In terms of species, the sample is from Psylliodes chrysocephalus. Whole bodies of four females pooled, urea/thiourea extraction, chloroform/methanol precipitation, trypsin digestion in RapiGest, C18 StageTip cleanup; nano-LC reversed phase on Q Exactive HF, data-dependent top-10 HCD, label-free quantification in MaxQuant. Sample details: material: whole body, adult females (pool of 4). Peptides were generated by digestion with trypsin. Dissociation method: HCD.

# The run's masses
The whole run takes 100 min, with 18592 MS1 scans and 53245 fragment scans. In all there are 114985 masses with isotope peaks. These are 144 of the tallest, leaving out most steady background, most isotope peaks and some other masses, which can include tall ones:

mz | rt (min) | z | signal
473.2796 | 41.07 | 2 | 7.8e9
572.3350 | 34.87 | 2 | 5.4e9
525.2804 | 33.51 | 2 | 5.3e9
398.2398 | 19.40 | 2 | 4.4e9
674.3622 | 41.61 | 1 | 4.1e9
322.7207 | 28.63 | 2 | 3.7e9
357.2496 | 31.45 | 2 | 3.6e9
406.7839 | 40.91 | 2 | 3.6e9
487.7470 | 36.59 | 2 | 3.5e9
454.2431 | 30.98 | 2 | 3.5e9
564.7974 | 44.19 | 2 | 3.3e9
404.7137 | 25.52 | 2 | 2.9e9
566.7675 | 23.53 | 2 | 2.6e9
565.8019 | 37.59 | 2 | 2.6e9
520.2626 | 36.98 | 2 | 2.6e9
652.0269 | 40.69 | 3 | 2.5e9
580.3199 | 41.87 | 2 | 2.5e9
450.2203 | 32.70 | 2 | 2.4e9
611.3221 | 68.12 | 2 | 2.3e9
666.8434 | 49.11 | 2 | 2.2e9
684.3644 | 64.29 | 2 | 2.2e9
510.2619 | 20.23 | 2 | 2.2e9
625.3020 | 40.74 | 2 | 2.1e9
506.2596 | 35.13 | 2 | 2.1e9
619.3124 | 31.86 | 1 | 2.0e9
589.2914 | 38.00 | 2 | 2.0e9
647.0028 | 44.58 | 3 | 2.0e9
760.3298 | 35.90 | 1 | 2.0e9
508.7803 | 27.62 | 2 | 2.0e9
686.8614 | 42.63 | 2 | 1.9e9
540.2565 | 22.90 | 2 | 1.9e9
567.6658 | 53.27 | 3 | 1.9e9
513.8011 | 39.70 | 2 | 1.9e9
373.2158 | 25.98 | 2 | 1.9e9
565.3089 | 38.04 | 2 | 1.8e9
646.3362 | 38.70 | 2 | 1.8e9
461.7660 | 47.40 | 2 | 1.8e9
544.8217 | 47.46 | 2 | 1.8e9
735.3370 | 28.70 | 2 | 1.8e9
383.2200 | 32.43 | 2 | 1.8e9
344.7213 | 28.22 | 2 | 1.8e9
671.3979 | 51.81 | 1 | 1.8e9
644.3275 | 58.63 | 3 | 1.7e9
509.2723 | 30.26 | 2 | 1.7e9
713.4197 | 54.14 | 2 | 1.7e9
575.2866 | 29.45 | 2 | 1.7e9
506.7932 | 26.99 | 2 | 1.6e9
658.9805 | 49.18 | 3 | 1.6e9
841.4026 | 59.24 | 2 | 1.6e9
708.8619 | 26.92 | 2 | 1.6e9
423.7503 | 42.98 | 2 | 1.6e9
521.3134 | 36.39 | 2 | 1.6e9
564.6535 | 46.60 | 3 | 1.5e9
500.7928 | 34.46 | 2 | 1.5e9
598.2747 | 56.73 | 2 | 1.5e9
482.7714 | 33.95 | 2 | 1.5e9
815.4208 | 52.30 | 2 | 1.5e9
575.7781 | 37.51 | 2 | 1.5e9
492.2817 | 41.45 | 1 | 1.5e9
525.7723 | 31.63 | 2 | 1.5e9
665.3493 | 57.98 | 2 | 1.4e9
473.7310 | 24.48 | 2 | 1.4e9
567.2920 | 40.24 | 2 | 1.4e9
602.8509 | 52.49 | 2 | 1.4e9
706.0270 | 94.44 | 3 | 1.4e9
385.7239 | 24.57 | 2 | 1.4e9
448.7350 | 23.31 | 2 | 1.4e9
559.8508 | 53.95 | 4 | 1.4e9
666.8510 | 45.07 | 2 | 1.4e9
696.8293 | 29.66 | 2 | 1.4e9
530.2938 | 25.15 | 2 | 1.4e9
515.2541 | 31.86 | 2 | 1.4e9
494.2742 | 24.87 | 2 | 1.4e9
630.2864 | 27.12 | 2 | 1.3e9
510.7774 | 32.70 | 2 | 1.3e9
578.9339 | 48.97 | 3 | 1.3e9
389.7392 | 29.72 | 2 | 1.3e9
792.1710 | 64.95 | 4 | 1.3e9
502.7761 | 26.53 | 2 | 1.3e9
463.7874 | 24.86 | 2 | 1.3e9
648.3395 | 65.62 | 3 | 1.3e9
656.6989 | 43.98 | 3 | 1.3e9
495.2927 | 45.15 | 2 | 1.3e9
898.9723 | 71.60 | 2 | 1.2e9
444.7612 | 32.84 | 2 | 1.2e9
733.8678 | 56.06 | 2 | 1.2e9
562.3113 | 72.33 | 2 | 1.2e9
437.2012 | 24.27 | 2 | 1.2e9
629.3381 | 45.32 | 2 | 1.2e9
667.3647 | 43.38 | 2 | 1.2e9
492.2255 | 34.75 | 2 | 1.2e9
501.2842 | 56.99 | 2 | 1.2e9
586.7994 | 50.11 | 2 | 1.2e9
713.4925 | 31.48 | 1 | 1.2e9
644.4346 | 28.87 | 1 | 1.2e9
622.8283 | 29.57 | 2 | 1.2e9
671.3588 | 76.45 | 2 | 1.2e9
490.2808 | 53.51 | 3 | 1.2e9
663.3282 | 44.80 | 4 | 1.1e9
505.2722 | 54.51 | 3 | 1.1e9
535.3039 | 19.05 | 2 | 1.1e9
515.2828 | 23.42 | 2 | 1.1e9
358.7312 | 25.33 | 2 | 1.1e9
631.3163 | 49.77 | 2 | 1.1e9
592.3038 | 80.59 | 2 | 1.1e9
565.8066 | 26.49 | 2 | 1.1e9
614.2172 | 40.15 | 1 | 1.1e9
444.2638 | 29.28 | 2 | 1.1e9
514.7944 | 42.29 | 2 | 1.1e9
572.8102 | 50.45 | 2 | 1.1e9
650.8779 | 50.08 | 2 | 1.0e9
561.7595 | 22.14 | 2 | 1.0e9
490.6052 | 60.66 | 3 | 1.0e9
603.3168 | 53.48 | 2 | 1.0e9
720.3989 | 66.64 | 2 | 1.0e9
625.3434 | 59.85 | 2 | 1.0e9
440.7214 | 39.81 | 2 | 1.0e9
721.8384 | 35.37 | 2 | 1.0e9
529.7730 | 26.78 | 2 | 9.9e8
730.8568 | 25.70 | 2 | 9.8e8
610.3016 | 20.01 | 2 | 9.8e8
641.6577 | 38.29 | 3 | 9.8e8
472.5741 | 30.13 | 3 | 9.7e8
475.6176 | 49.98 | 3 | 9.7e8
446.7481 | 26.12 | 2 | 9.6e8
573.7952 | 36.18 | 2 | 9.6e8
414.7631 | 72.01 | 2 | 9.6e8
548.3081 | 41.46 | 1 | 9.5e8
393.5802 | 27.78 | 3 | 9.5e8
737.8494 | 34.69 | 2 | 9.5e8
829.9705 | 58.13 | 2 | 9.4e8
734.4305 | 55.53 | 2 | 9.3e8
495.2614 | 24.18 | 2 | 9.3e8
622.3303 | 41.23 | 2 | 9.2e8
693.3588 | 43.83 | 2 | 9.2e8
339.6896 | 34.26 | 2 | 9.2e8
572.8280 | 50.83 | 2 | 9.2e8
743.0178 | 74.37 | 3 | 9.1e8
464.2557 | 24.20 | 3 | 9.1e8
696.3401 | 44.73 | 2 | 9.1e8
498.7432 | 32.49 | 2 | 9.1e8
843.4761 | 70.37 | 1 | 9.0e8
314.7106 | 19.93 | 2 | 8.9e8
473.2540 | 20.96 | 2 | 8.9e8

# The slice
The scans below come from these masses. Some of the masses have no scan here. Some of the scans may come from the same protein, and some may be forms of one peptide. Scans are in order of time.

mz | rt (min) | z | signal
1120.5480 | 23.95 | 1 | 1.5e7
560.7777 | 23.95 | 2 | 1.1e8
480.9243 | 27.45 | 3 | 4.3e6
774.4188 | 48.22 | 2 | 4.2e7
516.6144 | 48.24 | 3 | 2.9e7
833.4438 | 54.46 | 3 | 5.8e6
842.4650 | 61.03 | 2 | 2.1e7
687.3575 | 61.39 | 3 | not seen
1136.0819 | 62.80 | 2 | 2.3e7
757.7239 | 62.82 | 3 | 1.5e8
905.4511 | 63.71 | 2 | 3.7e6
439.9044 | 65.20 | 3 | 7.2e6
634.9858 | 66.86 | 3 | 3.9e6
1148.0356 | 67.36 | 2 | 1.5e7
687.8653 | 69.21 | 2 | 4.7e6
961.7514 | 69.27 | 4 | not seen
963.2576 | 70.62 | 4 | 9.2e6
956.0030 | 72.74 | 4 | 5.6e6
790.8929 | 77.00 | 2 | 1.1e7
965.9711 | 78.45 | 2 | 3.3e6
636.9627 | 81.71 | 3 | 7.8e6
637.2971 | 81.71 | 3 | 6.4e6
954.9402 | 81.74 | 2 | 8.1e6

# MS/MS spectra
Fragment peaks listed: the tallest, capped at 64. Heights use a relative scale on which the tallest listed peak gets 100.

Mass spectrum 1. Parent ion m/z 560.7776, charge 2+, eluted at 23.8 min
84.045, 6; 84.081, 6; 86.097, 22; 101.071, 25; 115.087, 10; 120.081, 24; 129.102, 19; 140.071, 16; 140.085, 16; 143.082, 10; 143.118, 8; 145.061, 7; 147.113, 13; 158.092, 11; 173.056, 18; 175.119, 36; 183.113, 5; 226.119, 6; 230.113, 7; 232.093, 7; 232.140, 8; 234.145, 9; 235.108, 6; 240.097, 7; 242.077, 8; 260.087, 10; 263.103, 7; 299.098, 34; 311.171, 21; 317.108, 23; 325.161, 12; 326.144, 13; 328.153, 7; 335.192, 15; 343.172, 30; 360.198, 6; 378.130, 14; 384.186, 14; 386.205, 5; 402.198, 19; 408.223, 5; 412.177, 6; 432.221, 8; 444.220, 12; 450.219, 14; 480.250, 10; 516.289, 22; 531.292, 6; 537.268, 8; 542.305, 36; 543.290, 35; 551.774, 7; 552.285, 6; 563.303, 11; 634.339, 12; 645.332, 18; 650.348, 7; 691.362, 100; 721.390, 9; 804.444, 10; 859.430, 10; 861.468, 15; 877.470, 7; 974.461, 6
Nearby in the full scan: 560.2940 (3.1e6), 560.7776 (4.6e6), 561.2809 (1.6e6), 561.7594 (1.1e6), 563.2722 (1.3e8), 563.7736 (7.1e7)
Assignments:
mz,ion
84.081,imm K-17
86.097,imm L/I
129.102,y1-18
145.061,a2
147.113,y1
173.056,b2
232.093,a3
234.145,y2
242.077,b3-18
260.087,b3
299.098,b4-18
317.108,b4
335.192,y3
450.219,y4
551.774,prec-18^2
563.303,y5
634.339,y6
691.362,y7
804.444,y8
861.468,y9
Peptide: DGSGIGAIDTSK
Conf.: very strong

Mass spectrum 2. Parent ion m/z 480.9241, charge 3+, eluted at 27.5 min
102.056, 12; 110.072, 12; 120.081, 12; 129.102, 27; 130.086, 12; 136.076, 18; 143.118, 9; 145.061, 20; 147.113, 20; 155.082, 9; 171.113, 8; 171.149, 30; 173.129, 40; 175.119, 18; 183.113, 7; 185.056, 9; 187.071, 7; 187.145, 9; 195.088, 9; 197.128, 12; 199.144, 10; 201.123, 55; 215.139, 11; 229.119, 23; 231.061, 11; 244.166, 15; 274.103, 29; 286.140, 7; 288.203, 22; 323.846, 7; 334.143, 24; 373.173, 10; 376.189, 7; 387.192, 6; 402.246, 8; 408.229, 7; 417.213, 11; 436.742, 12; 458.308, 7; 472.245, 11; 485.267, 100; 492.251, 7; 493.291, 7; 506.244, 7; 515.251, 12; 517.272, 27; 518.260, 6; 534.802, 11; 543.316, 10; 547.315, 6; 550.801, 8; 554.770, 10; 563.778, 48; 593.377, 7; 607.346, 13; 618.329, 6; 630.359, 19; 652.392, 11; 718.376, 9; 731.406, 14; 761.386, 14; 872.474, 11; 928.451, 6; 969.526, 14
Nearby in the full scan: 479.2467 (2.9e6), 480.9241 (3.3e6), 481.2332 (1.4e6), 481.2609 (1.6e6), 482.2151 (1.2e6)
Assignments:
mz,ion
110.072,imm H
136.076,imm Y
145.061,b2
175.119,y1
274.103,b3
286.140,internal-GQ[Deamidated]V
288.203,y2
373.173,b4
408.229,y7^2
417.213,internal-VPGY
436.742,y8^2
458.308,y4
472.245,b5
485.267,y9^2
534.802,y10^2
652.392,y6
872.474,y8
969.526,y9
Peptide: SGQ[Deamidated]VVPGYGHAVLR
Conf.: very strong

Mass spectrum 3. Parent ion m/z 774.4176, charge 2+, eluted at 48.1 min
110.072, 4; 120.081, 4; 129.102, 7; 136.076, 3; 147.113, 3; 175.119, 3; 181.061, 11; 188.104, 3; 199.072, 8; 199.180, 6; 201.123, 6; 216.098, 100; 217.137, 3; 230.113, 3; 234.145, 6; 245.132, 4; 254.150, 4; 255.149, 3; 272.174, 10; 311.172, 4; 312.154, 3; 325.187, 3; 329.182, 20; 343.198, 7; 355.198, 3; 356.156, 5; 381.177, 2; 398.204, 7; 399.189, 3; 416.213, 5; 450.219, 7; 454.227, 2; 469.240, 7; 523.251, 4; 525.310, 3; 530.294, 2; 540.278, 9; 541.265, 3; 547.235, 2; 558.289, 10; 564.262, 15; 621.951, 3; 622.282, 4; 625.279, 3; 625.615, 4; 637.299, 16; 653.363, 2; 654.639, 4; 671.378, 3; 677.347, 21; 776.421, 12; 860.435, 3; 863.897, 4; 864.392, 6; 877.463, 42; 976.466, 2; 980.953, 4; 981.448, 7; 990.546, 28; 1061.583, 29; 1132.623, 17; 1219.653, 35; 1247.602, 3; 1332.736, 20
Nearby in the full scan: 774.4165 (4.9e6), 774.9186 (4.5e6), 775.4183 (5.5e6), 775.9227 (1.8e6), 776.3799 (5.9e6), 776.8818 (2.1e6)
Assignments:
mz,ion
129.102,y1-18
147.113,y1
188.104,a2
199.072,b2-17
201.123,internal-LS
216.098,b2
230.113,internal-SAA
234.145,y2
311.172,b3-18
312.154,b3-17
329.182,b3
343.198,internal-LSAA
398.204,b4-18
399.189,b4-17
416.213,b4
450.219,y4
469.240,b5-18
530.294,a6
540.278,b6-18
541.265,b6-17
547.235,y5-17
558.289,b6
564.262,y5
653.363,b7-18
671.378,b7
677.347,y6
776.421,y7
860.435,y8-17
877.463,y8
990.546,y9
1061.583,y10
1132.623,y11
1219.653,y12
1332.736,y13
Peptide: SQLSAAITVLNSESK
Conf.: very strong

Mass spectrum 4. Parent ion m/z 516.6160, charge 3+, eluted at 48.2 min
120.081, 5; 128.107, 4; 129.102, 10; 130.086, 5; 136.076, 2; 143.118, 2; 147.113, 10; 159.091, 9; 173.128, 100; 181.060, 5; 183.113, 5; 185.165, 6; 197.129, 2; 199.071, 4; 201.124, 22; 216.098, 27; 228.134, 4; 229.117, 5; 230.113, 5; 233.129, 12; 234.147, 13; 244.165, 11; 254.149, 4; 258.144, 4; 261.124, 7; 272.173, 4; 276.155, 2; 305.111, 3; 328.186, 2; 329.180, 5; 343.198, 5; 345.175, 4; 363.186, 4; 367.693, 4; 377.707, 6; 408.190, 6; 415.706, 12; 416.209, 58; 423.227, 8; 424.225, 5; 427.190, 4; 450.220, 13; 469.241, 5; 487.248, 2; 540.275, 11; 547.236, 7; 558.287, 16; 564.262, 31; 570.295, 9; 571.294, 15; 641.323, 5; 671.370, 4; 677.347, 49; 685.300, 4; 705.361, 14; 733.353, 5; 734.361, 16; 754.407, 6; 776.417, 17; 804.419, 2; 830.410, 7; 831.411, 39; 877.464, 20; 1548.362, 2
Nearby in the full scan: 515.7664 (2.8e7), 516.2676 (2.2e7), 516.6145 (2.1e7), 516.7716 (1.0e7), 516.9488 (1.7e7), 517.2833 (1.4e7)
The same neutral mass as scan 3, in a different charge state and at about the same time. The peaks in common include scan 3's b7, y1, y2, y4, y5, y6, y7 and y8.
Assignments:
mz,ion
129.102,y1-18
130.086,y1-17
147.113,y1
173.128,internal-LS-28
183.113,internal-LS-18
199.071,b2-17
201.124,internal-LS
216.098,b2
228.134,internal-LN
230.113,internal-SAA
234.147,y2
329.180,b3
343.198,internal-LSAA
345.175,y3-18
363.186,y3
416.209,b4
450.220,y4
469.241,b5-18
487.248,b5
540.275,b6-18
547.236,y5-17
558.287,b6
564.262,y5
671.370,b7
677.347,y6
754.407,b8-18
776.417,y7
877.464,y8
Peptide: SQLSAAITVLNSESK
Conf.: very strong

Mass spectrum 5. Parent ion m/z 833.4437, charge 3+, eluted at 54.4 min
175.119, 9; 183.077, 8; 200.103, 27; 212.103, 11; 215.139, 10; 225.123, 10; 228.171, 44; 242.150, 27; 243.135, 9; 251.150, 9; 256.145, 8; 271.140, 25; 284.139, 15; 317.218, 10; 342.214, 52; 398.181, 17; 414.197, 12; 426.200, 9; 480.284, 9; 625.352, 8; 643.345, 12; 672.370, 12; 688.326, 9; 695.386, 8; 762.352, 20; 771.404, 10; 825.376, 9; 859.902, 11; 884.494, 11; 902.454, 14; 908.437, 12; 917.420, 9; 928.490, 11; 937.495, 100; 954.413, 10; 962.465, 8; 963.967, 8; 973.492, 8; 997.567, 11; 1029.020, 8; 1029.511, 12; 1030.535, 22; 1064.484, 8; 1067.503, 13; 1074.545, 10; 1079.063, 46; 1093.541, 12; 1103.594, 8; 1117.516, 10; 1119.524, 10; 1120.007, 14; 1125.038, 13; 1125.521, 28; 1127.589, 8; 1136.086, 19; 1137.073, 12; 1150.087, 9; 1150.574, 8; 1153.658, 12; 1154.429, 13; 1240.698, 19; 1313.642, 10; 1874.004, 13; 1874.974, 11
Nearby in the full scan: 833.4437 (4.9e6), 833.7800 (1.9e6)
Assignments:
mz,ion
212.103,internal-NP
228.171,b2
242.150,internal-LQ
256.145,internal-PW-28
284.139,internal-PW
317.218,y3
342.214,b3
398.181,internal-NPW
426.200,internal-PNVD
480.284,y4
625.352,b5
643.345,y5
771.404,y6
884.494,y7
928.490,b17^2
937.495,y17^2
997.567,y8
1030.535,y18^2
1079.063,y19^2
1136.086,y20^2
1153.658,y10
1240.698,y11
1874.004,y17
Peptide: VKNPWPNVDAHSGVLLQYYGLK
Conf.: very strong

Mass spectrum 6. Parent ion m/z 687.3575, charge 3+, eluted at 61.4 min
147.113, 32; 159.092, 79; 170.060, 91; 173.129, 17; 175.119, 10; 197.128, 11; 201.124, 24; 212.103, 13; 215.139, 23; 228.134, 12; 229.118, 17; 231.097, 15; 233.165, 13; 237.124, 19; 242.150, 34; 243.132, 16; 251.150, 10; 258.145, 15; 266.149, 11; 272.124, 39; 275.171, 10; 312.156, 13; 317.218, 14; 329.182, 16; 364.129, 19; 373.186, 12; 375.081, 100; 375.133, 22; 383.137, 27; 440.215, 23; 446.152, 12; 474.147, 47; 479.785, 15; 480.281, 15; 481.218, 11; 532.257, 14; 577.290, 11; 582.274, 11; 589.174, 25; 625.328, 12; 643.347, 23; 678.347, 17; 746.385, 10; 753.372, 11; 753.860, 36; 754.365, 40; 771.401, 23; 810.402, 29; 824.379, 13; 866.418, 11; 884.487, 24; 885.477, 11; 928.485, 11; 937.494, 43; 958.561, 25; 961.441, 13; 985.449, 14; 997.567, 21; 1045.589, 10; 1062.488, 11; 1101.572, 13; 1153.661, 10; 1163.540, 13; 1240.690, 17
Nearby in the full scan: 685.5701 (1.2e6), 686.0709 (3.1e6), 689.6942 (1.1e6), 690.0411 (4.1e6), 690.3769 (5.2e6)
Against scan 5, this peptide measures about 438.26 Da lighter. Recurring here: scan 5's y4, y5, y6, y7, y8, y10, y11 and y17^2.
Assignments:
mz,ion
147.113,y1
159.092,imm W
317.218,y3
480.281,y4
532.257,b10^2
625.328,y17^3
643.347,y5
771.401,y6
884.487,y7
928.485,y17-18^2
937.494,y17^2
997.567,y8
1153.661,y10
1240.690,y11
Peptide: WPNVDAHSGVLLQYYGLK
Conf.: very strong

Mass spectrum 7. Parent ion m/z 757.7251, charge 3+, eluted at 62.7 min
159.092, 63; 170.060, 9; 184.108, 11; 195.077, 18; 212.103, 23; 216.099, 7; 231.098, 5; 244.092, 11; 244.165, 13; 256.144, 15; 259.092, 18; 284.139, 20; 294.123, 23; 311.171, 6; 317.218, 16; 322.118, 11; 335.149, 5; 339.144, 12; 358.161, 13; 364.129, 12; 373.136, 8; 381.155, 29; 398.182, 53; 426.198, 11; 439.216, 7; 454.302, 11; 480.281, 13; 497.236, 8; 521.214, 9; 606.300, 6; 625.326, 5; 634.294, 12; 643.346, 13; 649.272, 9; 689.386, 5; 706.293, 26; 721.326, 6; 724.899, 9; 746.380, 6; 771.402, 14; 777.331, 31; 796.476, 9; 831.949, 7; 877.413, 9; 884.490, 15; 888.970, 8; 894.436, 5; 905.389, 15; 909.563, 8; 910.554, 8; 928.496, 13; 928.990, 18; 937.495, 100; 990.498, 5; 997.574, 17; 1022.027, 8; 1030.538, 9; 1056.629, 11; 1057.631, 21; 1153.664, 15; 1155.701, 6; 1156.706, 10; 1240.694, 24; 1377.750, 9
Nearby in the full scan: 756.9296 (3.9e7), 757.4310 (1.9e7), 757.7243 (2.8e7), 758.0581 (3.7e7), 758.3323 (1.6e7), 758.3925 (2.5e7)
Relative to scan 6, the neutral mass is about 211.10 Da heavier. The peaks in common include scan 6's y4, y5, y6, y7, y8, y10, y11 and y17^2.
Assignments:
mz,ion
159.092,imm W
184.108,a2
195.077,b2-17
212.103,b2
256.144,internal-PW-28
284.139,internal-PW
311.171,internal-PNV
317.218,y3
381.155,b3-17
398.182,b3
426.198,internal-PNVD
454.302,internal-VLLQ
480.281,y4
497.236,internal-PNVDA
634.294,internal-PNVDAH
643.346,y5
689.386,y12^2
724.899,y13^2
771.402,y6
831.949,y15^2
884.490,y7
888.970,y16^2
928.496,y17-18^2
928.990,y17-17^2
937.495,y17^2
997.574,y8
1022.027,y18-17^2
1030.538,y18^2
1153.664,y10
1240.694,y11
1377.750,y12
Peptide: NPWPNVDAHSGVLLQYYGLK
Conf.: very strong
Apparently also in the isolation window: NEEYEDFLTNLQAGGAGEC[Carbamidomethyl]R, 3+, precursor 758.33. Ions: b2 244.092, y2 335.149, b3 373.136, y4 521.214, y6 649.272, y7 706.293, y8 777.331, y9 905.389

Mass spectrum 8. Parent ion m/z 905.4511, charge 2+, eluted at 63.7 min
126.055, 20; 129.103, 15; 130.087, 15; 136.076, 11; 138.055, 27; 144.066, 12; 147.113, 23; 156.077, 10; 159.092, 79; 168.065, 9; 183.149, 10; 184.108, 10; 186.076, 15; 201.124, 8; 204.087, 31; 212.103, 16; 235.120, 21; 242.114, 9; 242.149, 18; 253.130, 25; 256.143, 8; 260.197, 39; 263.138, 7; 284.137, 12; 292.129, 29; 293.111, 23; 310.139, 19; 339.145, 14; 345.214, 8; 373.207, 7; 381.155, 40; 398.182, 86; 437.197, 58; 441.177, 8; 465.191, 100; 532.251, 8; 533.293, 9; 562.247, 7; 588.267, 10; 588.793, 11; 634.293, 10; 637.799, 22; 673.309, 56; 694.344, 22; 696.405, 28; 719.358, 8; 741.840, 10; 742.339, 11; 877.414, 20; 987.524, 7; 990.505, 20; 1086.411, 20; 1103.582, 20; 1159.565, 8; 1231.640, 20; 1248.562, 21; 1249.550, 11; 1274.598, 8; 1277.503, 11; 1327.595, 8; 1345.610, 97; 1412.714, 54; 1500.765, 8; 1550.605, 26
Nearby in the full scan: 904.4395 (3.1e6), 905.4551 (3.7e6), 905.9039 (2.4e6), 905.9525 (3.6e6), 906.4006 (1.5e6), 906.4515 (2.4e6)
Relative to scan 7, the neutral mass is about 461.27 Da lighter. The peaks in common include that scan's b2 and b3. Moved by the same mass: that scan's y6 to 310.139 (y2 here).
Assignments:
mz,ion
136.076,imm Y
159.092,imm W
184.108,a2
212.103,b2
292.129,y2-18
293.111,y2-17
310.139,y2
381.155,b3-17
398.182,b3
588.267,b11^2
634.293,internal-PNVDAH
637.799,b12^2
694.344,b13^2
987.524,y9
1274.598,b12
1412.714,y13
1500.765,b14
Peptide: NPWPNVDAHSGVLLQY
Conf.: strong

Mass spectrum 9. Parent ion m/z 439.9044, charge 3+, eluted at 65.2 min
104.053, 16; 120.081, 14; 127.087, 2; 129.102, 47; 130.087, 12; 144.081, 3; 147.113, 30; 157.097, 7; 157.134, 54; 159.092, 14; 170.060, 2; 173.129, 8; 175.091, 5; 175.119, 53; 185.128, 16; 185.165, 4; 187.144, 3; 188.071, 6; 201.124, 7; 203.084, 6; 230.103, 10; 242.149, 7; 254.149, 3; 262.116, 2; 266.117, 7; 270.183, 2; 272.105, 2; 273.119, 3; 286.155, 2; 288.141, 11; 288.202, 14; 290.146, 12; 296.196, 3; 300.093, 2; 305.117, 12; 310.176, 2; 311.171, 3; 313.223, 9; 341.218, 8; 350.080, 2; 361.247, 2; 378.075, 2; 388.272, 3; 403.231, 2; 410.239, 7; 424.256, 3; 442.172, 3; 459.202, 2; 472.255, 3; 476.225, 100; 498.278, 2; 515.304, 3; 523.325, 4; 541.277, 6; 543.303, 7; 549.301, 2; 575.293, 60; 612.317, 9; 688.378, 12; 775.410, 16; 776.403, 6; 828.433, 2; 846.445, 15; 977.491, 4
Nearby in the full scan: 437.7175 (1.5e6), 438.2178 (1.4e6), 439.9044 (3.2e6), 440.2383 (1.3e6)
Assignments:
mz,ion
104.053,imm M
129.102,internal-GV-28
157.097,internal-GV
157.134,a2
159.092,imm W
173.129,internal-SL-28
175.091,internal-MA-28
175.119,y1
185.128,b2
201.124,internal-SL
203.084,internal-MA
230.103,y3-17^2
242.149,b3
270.183,internal-LGV
273.119,y2-17
286.155,internal-VW
290.146,y2
313.223,a4
341.218,b4
459.202,y3-17
472.255,b5
476.225,y3
575.293,y4
612.317,b7-18
688.378,y5
775.410,y6
828.433,y7-18
846.445,y7
977.491,y8
Peptide: ALGVMASLVWDR
Conf.: very strong

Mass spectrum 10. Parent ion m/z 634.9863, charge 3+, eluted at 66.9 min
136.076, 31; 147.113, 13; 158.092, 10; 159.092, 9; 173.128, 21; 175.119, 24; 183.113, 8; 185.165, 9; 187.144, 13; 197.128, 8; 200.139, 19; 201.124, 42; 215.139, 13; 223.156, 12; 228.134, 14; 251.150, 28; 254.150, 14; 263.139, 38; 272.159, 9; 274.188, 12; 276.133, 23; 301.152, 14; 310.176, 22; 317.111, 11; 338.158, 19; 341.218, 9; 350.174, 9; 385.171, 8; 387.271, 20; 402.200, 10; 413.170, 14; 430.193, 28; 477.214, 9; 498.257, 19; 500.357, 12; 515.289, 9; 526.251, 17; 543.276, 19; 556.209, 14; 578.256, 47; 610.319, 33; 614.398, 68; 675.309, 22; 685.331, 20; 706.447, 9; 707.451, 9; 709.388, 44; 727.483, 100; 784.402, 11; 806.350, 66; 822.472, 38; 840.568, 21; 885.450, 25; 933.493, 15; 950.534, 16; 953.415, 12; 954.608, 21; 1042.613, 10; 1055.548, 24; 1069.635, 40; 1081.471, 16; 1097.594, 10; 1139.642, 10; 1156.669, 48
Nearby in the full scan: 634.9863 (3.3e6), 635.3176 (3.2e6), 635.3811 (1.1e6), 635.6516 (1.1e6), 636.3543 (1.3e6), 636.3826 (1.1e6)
Assignments:
mz,ion
136.076,imm Y
147.113,y1
223.156,a2
251.150,b2
301.152,internal-VSN
310.176,y2
338.158,b6^2
341.218,internal-QLV
477.214,b8^2
556.209,internal-PDDPM
578.256,b5
610.319,y5
675.309,b6
709.388,y6
806.350,b7
822.472,y7
950.534,y8
953.415,b8
1081.471,b9
1097.594,y9
Peptide: HLPDDPMFQLVSNVYK
Conf.: very strong
Apparently also in the isolation window: ISDNLINILVR, 2+, precursor 635.38. Ions: y1 175.119, b2 201.124, y2 274.188, y3 387.271, b4 430.193, y4 500.357, b5 543.276, y5 614.398, y6 727.483, y7 840.568, y8 954.608, y9 1069.635, y10 1156.669

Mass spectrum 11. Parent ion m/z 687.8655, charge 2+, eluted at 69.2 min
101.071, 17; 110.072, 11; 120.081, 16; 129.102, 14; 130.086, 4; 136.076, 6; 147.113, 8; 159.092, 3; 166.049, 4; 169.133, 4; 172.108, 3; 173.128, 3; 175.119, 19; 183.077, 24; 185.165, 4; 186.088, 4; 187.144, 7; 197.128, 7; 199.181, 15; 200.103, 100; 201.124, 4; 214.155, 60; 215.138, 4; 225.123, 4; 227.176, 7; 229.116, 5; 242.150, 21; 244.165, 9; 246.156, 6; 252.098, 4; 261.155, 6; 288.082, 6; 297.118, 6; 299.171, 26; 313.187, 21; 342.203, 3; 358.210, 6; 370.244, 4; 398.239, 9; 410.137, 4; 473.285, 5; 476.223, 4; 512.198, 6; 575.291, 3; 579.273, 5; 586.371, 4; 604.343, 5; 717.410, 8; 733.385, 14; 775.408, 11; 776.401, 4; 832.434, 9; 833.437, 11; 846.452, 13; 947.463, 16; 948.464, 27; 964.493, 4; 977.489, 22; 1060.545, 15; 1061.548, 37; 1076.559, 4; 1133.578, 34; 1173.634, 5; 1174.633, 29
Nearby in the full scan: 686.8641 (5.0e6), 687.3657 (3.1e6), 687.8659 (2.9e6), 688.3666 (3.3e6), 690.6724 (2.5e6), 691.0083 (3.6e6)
Relative to scan 9, this peptide measures about 57.03 Da heavier. The peaks in common include that scan's y1, y3, y4, y6, y7 and y8. Moved by the same mass: that scan's b2 to 242.150, b3 to 299.171, b4 to 398.239.
Assignments:
mz,ion
101.071,a1
159.092,imm W
175.119,y1
214.155,a2
242.150,b2
299.171,b3
370.244,a4
398.239,b4
476.223,y3
575.291,y4
775.408,y6
846.452,y7
977.489,y8
1076.559,y9
1133.578,y10
Peptide: [Carbamidomethyl]-ALGVMASLVWDR
Conf.: moderate

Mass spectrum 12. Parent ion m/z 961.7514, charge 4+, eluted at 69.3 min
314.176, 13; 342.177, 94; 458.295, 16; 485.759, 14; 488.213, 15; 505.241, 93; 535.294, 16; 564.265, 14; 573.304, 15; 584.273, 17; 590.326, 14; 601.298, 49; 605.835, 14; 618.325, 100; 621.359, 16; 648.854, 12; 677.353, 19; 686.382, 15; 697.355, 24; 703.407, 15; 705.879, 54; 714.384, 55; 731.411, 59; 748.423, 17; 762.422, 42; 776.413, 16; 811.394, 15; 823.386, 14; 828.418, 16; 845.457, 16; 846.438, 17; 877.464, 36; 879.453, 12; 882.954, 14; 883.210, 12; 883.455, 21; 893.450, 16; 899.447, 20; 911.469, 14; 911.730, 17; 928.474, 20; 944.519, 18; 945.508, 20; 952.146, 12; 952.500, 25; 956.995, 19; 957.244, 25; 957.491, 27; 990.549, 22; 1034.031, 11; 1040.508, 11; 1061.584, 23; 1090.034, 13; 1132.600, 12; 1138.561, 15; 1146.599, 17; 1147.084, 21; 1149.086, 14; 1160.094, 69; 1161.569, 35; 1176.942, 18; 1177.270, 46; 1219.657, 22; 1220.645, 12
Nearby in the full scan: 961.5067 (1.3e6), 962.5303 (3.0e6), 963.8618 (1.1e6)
Assignments: nothing assigned
Peptide: no reliable match

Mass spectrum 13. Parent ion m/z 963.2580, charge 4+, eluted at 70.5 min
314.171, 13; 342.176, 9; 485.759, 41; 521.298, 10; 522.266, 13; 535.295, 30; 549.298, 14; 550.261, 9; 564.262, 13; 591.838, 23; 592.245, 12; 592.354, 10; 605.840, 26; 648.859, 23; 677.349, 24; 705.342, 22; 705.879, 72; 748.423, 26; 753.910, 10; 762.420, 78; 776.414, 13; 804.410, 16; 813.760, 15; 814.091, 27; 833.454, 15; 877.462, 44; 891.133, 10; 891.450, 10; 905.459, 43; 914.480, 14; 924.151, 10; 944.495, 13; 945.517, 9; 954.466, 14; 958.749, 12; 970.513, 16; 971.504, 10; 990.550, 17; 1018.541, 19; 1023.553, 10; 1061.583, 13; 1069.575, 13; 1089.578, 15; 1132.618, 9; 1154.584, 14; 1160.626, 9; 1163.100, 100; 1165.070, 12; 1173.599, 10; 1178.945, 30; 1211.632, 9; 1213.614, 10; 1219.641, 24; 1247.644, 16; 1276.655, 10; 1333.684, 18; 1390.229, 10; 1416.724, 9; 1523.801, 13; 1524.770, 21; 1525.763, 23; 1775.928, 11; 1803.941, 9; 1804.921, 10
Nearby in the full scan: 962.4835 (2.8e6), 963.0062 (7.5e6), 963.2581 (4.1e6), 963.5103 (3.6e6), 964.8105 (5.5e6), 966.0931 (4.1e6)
Assignments: nothing assigned
Peptide: not identified

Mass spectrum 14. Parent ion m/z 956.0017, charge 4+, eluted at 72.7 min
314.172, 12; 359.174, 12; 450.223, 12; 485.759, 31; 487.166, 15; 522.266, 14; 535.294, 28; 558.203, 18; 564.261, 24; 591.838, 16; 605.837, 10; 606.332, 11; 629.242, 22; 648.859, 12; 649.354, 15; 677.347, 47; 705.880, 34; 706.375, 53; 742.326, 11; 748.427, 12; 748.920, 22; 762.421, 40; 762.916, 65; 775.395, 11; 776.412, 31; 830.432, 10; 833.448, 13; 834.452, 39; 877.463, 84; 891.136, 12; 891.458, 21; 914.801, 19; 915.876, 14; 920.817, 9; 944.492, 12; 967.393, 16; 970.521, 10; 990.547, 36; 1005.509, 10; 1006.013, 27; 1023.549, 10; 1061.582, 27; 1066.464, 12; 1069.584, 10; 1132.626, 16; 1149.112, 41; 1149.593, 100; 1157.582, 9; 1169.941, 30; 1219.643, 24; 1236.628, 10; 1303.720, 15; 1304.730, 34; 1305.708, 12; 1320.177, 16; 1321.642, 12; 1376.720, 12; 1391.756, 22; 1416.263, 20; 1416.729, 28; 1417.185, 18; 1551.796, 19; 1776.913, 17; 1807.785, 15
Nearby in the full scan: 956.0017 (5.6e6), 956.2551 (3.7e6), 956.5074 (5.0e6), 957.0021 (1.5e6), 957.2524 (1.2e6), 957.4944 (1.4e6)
Relative to scan 4, this peptide measures about 2273.15 Da heavier. Recurring here: scan 4's y4, y5, y6, y7 and y8.
Assignments:
mz,ion
314.172,b3
450.223,y4
485.759,b9^2
522.266,internal-PTSVH
535.294,b10^2
564.261,y5
591.838,b11^2
648.859,b12^2
677.347,y6
705.880,b13^2
706.375,b13^2 13C
762.421,b14^2
762.916,b14^2 13C
776.412,y7
830.432,b23^3
833.448,b8
877.463,y8
920.817,b26^3
944.492,b27^3
970.521,b9
990.547,y9
1061.582,y10
1069.584,b10
1132.626,y11
1149.593,y22^2
1169.941,y33^3
1219.643,y12
1236.628,b23-17^2
1320.177,y25^2
1376.720,y26^2
1776.913,y17
Peptide: AELPSHVVHVLNNLPTSVHPMSQ[Deamidated]LSAAITVLNSESK
Conf.: weak
Runners-up: AELPSHVVHVLNN[Deamidated]LPTSVHPMSQLSAAITVLNSESK (very weak); AELPSHVVHVLN[Deamidated]NLPTSVHPMSQLSAAITVLNSESK (very weak)

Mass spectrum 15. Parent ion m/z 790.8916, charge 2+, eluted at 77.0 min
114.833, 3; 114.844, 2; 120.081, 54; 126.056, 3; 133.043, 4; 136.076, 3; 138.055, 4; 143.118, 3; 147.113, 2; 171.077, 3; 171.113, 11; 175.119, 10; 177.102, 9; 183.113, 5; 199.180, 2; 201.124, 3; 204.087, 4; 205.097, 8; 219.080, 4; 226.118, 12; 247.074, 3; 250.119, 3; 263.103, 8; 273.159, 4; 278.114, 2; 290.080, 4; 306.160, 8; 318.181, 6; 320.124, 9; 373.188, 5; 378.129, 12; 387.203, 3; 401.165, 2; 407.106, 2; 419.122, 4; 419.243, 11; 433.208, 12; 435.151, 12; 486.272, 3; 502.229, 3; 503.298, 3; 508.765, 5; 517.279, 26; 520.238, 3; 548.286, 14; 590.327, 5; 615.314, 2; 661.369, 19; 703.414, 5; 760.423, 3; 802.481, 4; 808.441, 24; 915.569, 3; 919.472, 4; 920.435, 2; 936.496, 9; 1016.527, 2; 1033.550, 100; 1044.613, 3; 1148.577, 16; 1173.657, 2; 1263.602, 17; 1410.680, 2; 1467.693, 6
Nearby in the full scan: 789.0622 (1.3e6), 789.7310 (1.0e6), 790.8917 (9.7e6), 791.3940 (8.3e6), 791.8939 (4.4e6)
Assignments:
mz,ion
120.081,imm F
143.118,a2
171.113,b2
175.119,y1
177.102,internal-GF-28
205.097,internal-GF
226.118,internal-PQ
263.103,internal-FD
306.160,y2
318.181,b3
320.124,internal-GFD
373.188,internal-PQF
378.129,internal-FDD
419.243,y3
433.208,b4
435.151,internal-GFDD
486.272,internal-PQFI
508.765,y8-17^2
517.279,y8^2
548.286,y4
615.314,internal-PQFIE
661.369,y5
808.441,y6
919.472,y7-17
936.496,y7
1016.527,y8-17
1033.550,y8
1148.577,y9
1263.602,y10
1410.680,y11
1467.693,y12
Peptide: LGFDDPQFIELMR
Conf.: very strong

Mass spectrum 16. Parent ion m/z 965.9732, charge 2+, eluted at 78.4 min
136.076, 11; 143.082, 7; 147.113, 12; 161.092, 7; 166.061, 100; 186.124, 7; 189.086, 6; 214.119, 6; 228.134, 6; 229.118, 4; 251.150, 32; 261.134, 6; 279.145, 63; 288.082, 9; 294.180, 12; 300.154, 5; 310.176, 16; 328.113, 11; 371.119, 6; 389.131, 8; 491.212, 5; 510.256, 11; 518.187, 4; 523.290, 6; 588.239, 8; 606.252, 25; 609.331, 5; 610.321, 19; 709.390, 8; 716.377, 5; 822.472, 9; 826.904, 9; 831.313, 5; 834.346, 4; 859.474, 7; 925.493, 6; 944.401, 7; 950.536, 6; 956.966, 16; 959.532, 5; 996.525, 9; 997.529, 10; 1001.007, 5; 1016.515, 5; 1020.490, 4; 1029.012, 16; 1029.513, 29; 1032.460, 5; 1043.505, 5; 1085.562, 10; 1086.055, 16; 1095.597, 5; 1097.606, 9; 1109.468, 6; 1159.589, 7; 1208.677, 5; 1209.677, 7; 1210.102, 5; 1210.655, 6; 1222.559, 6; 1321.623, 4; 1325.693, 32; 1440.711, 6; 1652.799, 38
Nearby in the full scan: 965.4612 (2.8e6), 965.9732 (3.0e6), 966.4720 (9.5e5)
Against scan 10, the neutral mass is about 27.99 Da heavier. The peaks in common include scan 10's y1, y2, y5, y6, y7, y8 and y9. Shifted by that mass, divided by the ion's charge: scan 10's b2 to 279.145, b5 to 606.252, b7 to 834.346, b8^2 to 491.212, b9 to 1109.468.
Assignments:
mz,ion
136.076,imm Y
147.113,y1
166.061,b1
186.124,internal-NV-28
214.119,internal-NV
251.150,a2
261.134,b2-18
279.145,b2
310.176,y2
328.113,internal-PDD
491.212,b8^2
523.290,y4
588.239,b5-18
606.252,b5
610.321,y5
709.390,y6
716.377,internal-PMFQLV
822.472,y7
826.904,y14^2
834.346,b7
950.536,y8
956.966,prec-18^2
1097.606,y9
1109.468,b9
1222.559,b10
1321.623,b11
1325.693,y11
1440.711,y12
1652.799,y14
Peptide: [Formyl]-HLPDDPMFQLVSNVYK
Conf.: strong

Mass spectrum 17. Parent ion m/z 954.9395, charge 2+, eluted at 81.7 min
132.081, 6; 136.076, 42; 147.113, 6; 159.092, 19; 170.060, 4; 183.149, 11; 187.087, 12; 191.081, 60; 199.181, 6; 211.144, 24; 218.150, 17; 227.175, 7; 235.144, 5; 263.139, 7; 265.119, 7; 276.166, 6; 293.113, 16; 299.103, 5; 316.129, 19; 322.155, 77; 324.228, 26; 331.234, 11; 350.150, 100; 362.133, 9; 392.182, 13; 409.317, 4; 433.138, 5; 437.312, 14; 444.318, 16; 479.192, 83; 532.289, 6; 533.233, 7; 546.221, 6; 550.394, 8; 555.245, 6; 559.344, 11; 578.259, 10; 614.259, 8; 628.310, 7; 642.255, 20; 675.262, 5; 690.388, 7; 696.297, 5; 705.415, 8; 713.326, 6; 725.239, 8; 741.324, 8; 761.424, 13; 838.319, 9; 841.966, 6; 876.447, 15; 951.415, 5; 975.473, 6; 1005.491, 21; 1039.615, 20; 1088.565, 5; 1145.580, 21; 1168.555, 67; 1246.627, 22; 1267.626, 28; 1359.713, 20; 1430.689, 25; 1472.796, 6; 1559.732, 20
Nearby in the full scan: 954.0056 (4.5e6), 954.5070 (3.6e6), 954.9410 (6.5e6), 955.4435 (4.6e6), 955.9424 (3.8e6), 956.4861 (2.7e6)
Assignments:
mz,ion
136.076,imm Y
147.113,y1
159.092,imm W
199.181,internal-LI-28
218.150,y2
227.175,internal-LI
235.144,internal-YV-28
263.139,internal-YV
265.119,internal-EY-28
293.113,internal-EY
316.129,internal-WE
322.155,a2
331.234,y3
350.150,b2
392.182,internal-EYV
433.138,internal-DAMD
444.318,y4
479.192,b3
555.245,internal-EYVY
559.344,y5
578.259,internal-WEYV
614.259,a4
642.255,b4
690.388,y6
713.326,a5
741.324,b5
761.424,y7
876.447,y8
1005.491,y9
1168.555,y10
1267.626,y11
1430.689,y12
1559.732,y13
Peptide: YWEYVYEDAMDLIAK
Conf.: very strong

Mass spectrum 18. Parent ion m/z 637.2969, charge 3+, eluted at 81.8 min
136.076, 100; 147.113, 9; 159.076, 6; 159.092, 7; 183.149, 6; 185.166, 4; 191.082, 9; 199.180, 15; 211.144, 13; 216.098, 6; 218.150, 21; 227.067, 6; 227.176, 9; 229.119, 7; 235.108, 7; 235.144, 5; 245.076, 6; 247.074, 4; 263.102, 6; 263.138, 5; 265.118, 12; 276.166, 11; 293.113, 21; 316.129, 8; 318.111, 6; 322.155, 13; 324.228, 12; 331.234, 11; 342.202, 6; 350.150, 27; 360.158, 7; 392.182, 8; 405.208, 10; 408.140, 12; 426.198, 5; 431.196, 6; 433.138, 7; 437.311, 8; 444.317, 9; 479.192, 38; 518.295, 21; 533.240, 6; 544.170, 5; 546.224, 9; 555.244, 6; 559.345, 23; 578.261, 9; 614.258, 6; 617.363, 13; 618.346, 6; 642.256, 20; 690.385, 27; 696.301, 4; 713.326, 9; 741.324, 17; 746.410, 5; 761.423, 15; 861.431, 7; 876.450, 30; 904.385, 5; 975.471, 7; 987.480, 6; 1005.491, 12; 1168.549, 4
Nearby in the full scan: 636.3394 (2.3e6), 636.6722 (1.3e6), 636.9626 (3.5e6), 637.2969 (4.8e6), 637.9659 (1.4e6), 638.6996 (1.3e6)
Assignments:
mz,ion
136.076,imm Y
147.113,y1
159.092,imm W
199.180,internal-LI-28
218.150,y2
227.067,internal-ED-18
227.176,internal-LI
229.119,internal-DL
235.144,internal-YV-28
245.076,internal-ED
247.074,internal-MD
263.138,internal-YV
265.118,internal-EY-28
293.113,internal-EY
316.129,internal-WE
318.111,internal-DAM
322.155,a2
331.234,y3
342.202,internal-DLI
350.150,b2
360.158,internal-MDL
392.182,internal-EYV
408.140,internal-YED
431.196,internal-AMDL
433.138,internal-DAMD
444.317,y4
479.192,b3
555.244,internal-EYVY
559.345,y5
578.261,internal-WEYV
614.258,a4
642.256,b4
690.385,y6
713.326,a5
741.324,b5
761.423,y7
876.450,y8
904.385,b6
987.480,y9-18
1005.491,y9
1168.549,y10
Peptide: YWEYVYEDAMDLIAK isolated at M+1
Conf.: very strong

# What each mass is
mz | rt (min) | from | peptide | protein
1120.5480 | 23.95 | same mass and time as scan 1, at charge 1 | DGSGIGAIDTSK | Citrate synthase (A0A9P0CYN4)
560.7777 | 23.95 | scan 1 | DGSGIGAIDTSK | Citrate synthase (A0A9P0CYN4)
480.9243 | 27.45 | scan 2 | SGQ[Deamidated]VVPGYGHAVLR | Citrate synthase (A0A9P0CYN4)
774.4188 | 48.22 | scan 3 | SQLSAAITVLNSESK | Citrate synthase (A0A9P0CYN4)
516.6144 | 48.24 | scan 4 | SQLSAAITVLNSESK | Citrate synthase (A0A9P0CYN4)
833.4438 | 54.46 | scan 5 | VKNPWPNVDAHSGVLLQYYGLK | Citrate synthase (A0A9P0CYN4)
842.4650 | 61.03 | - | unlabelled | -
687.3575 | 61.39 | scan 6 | WPNVDAHSGVLLQYYGLK | Citrate synthase (A0A9P0CYN4)
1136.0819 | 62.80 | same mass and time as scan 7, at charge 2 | NPWPNVDAHSGVLLQYYGLK | Citrate synthase (A0A9P0CYN4)
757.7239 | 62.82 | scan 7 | NPWPNVDAHSGVLLQYYGLK | Citrate synthase (A0A9P0CYN4)
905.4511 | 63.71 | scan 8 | NPWPNVDAHSGVLLQY | Citrate synthase (A0A9P0CYN4)
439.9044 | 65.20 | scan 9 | ALGVMASLVWDR | Citrate synthase (A0A9P0CYN4)
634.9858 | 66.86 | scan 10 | HLPDDPMFQLVSNVYK | Citrate synthase (A0A9P0CYN4)
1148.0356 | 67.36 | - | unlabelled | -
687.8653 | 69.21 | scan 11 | [Carbamidomethyl]-ALGVMASLVWDR (uncertain) | Citrate synthase (A0A9P0CYN4), if the peptide is right
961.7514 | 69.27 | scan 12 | unlabelled | -
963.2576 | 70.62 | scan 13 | unlabelled | -
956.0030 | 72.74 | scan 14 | AELPSHVVHVLNNLPTSVHPMSQ[Deamidated]LSAAITVLNSESK (site uncertain) | Citrate synthase (A0A9P0CYN4)
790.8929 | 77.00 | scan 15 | LGFDDPQFIELMR | Citrate synthase (A0A9P0CYN4)
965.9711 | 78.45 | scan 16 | [Formyl]-HLPDDPMFQLVSNVYK | Citrate synthase (A0A9P0CYN4)
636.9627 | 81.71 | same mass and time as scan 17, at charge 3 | YWEYVYEDAMDLIAK | Citrate synthase (A0A9P0CYN4)
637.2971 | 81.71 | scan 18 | YWEYVYEDAMDLIAK isolated at M+1 | Citrate synthase (A0A9P0CYN4)
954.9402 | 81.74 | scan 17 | YWEYVYEDAMDLIAK | Citrate synthase (A0A9P0CYN4)

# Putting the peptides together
- Scans 1, 2, 3, 4, 5, 6, 7, 8, 9, 10, 14, 15, 16, 17 and 18: 12 peptides of Citrate synthase (PSYICH_LOCUS8557, A0A9P0CYN4). These scans cover residues 148-183, 197-211, 226-237, 247-259, 341-354, 370-385, 397-418 and 432-443 of its 467 residues. Scan 11 may belong here too.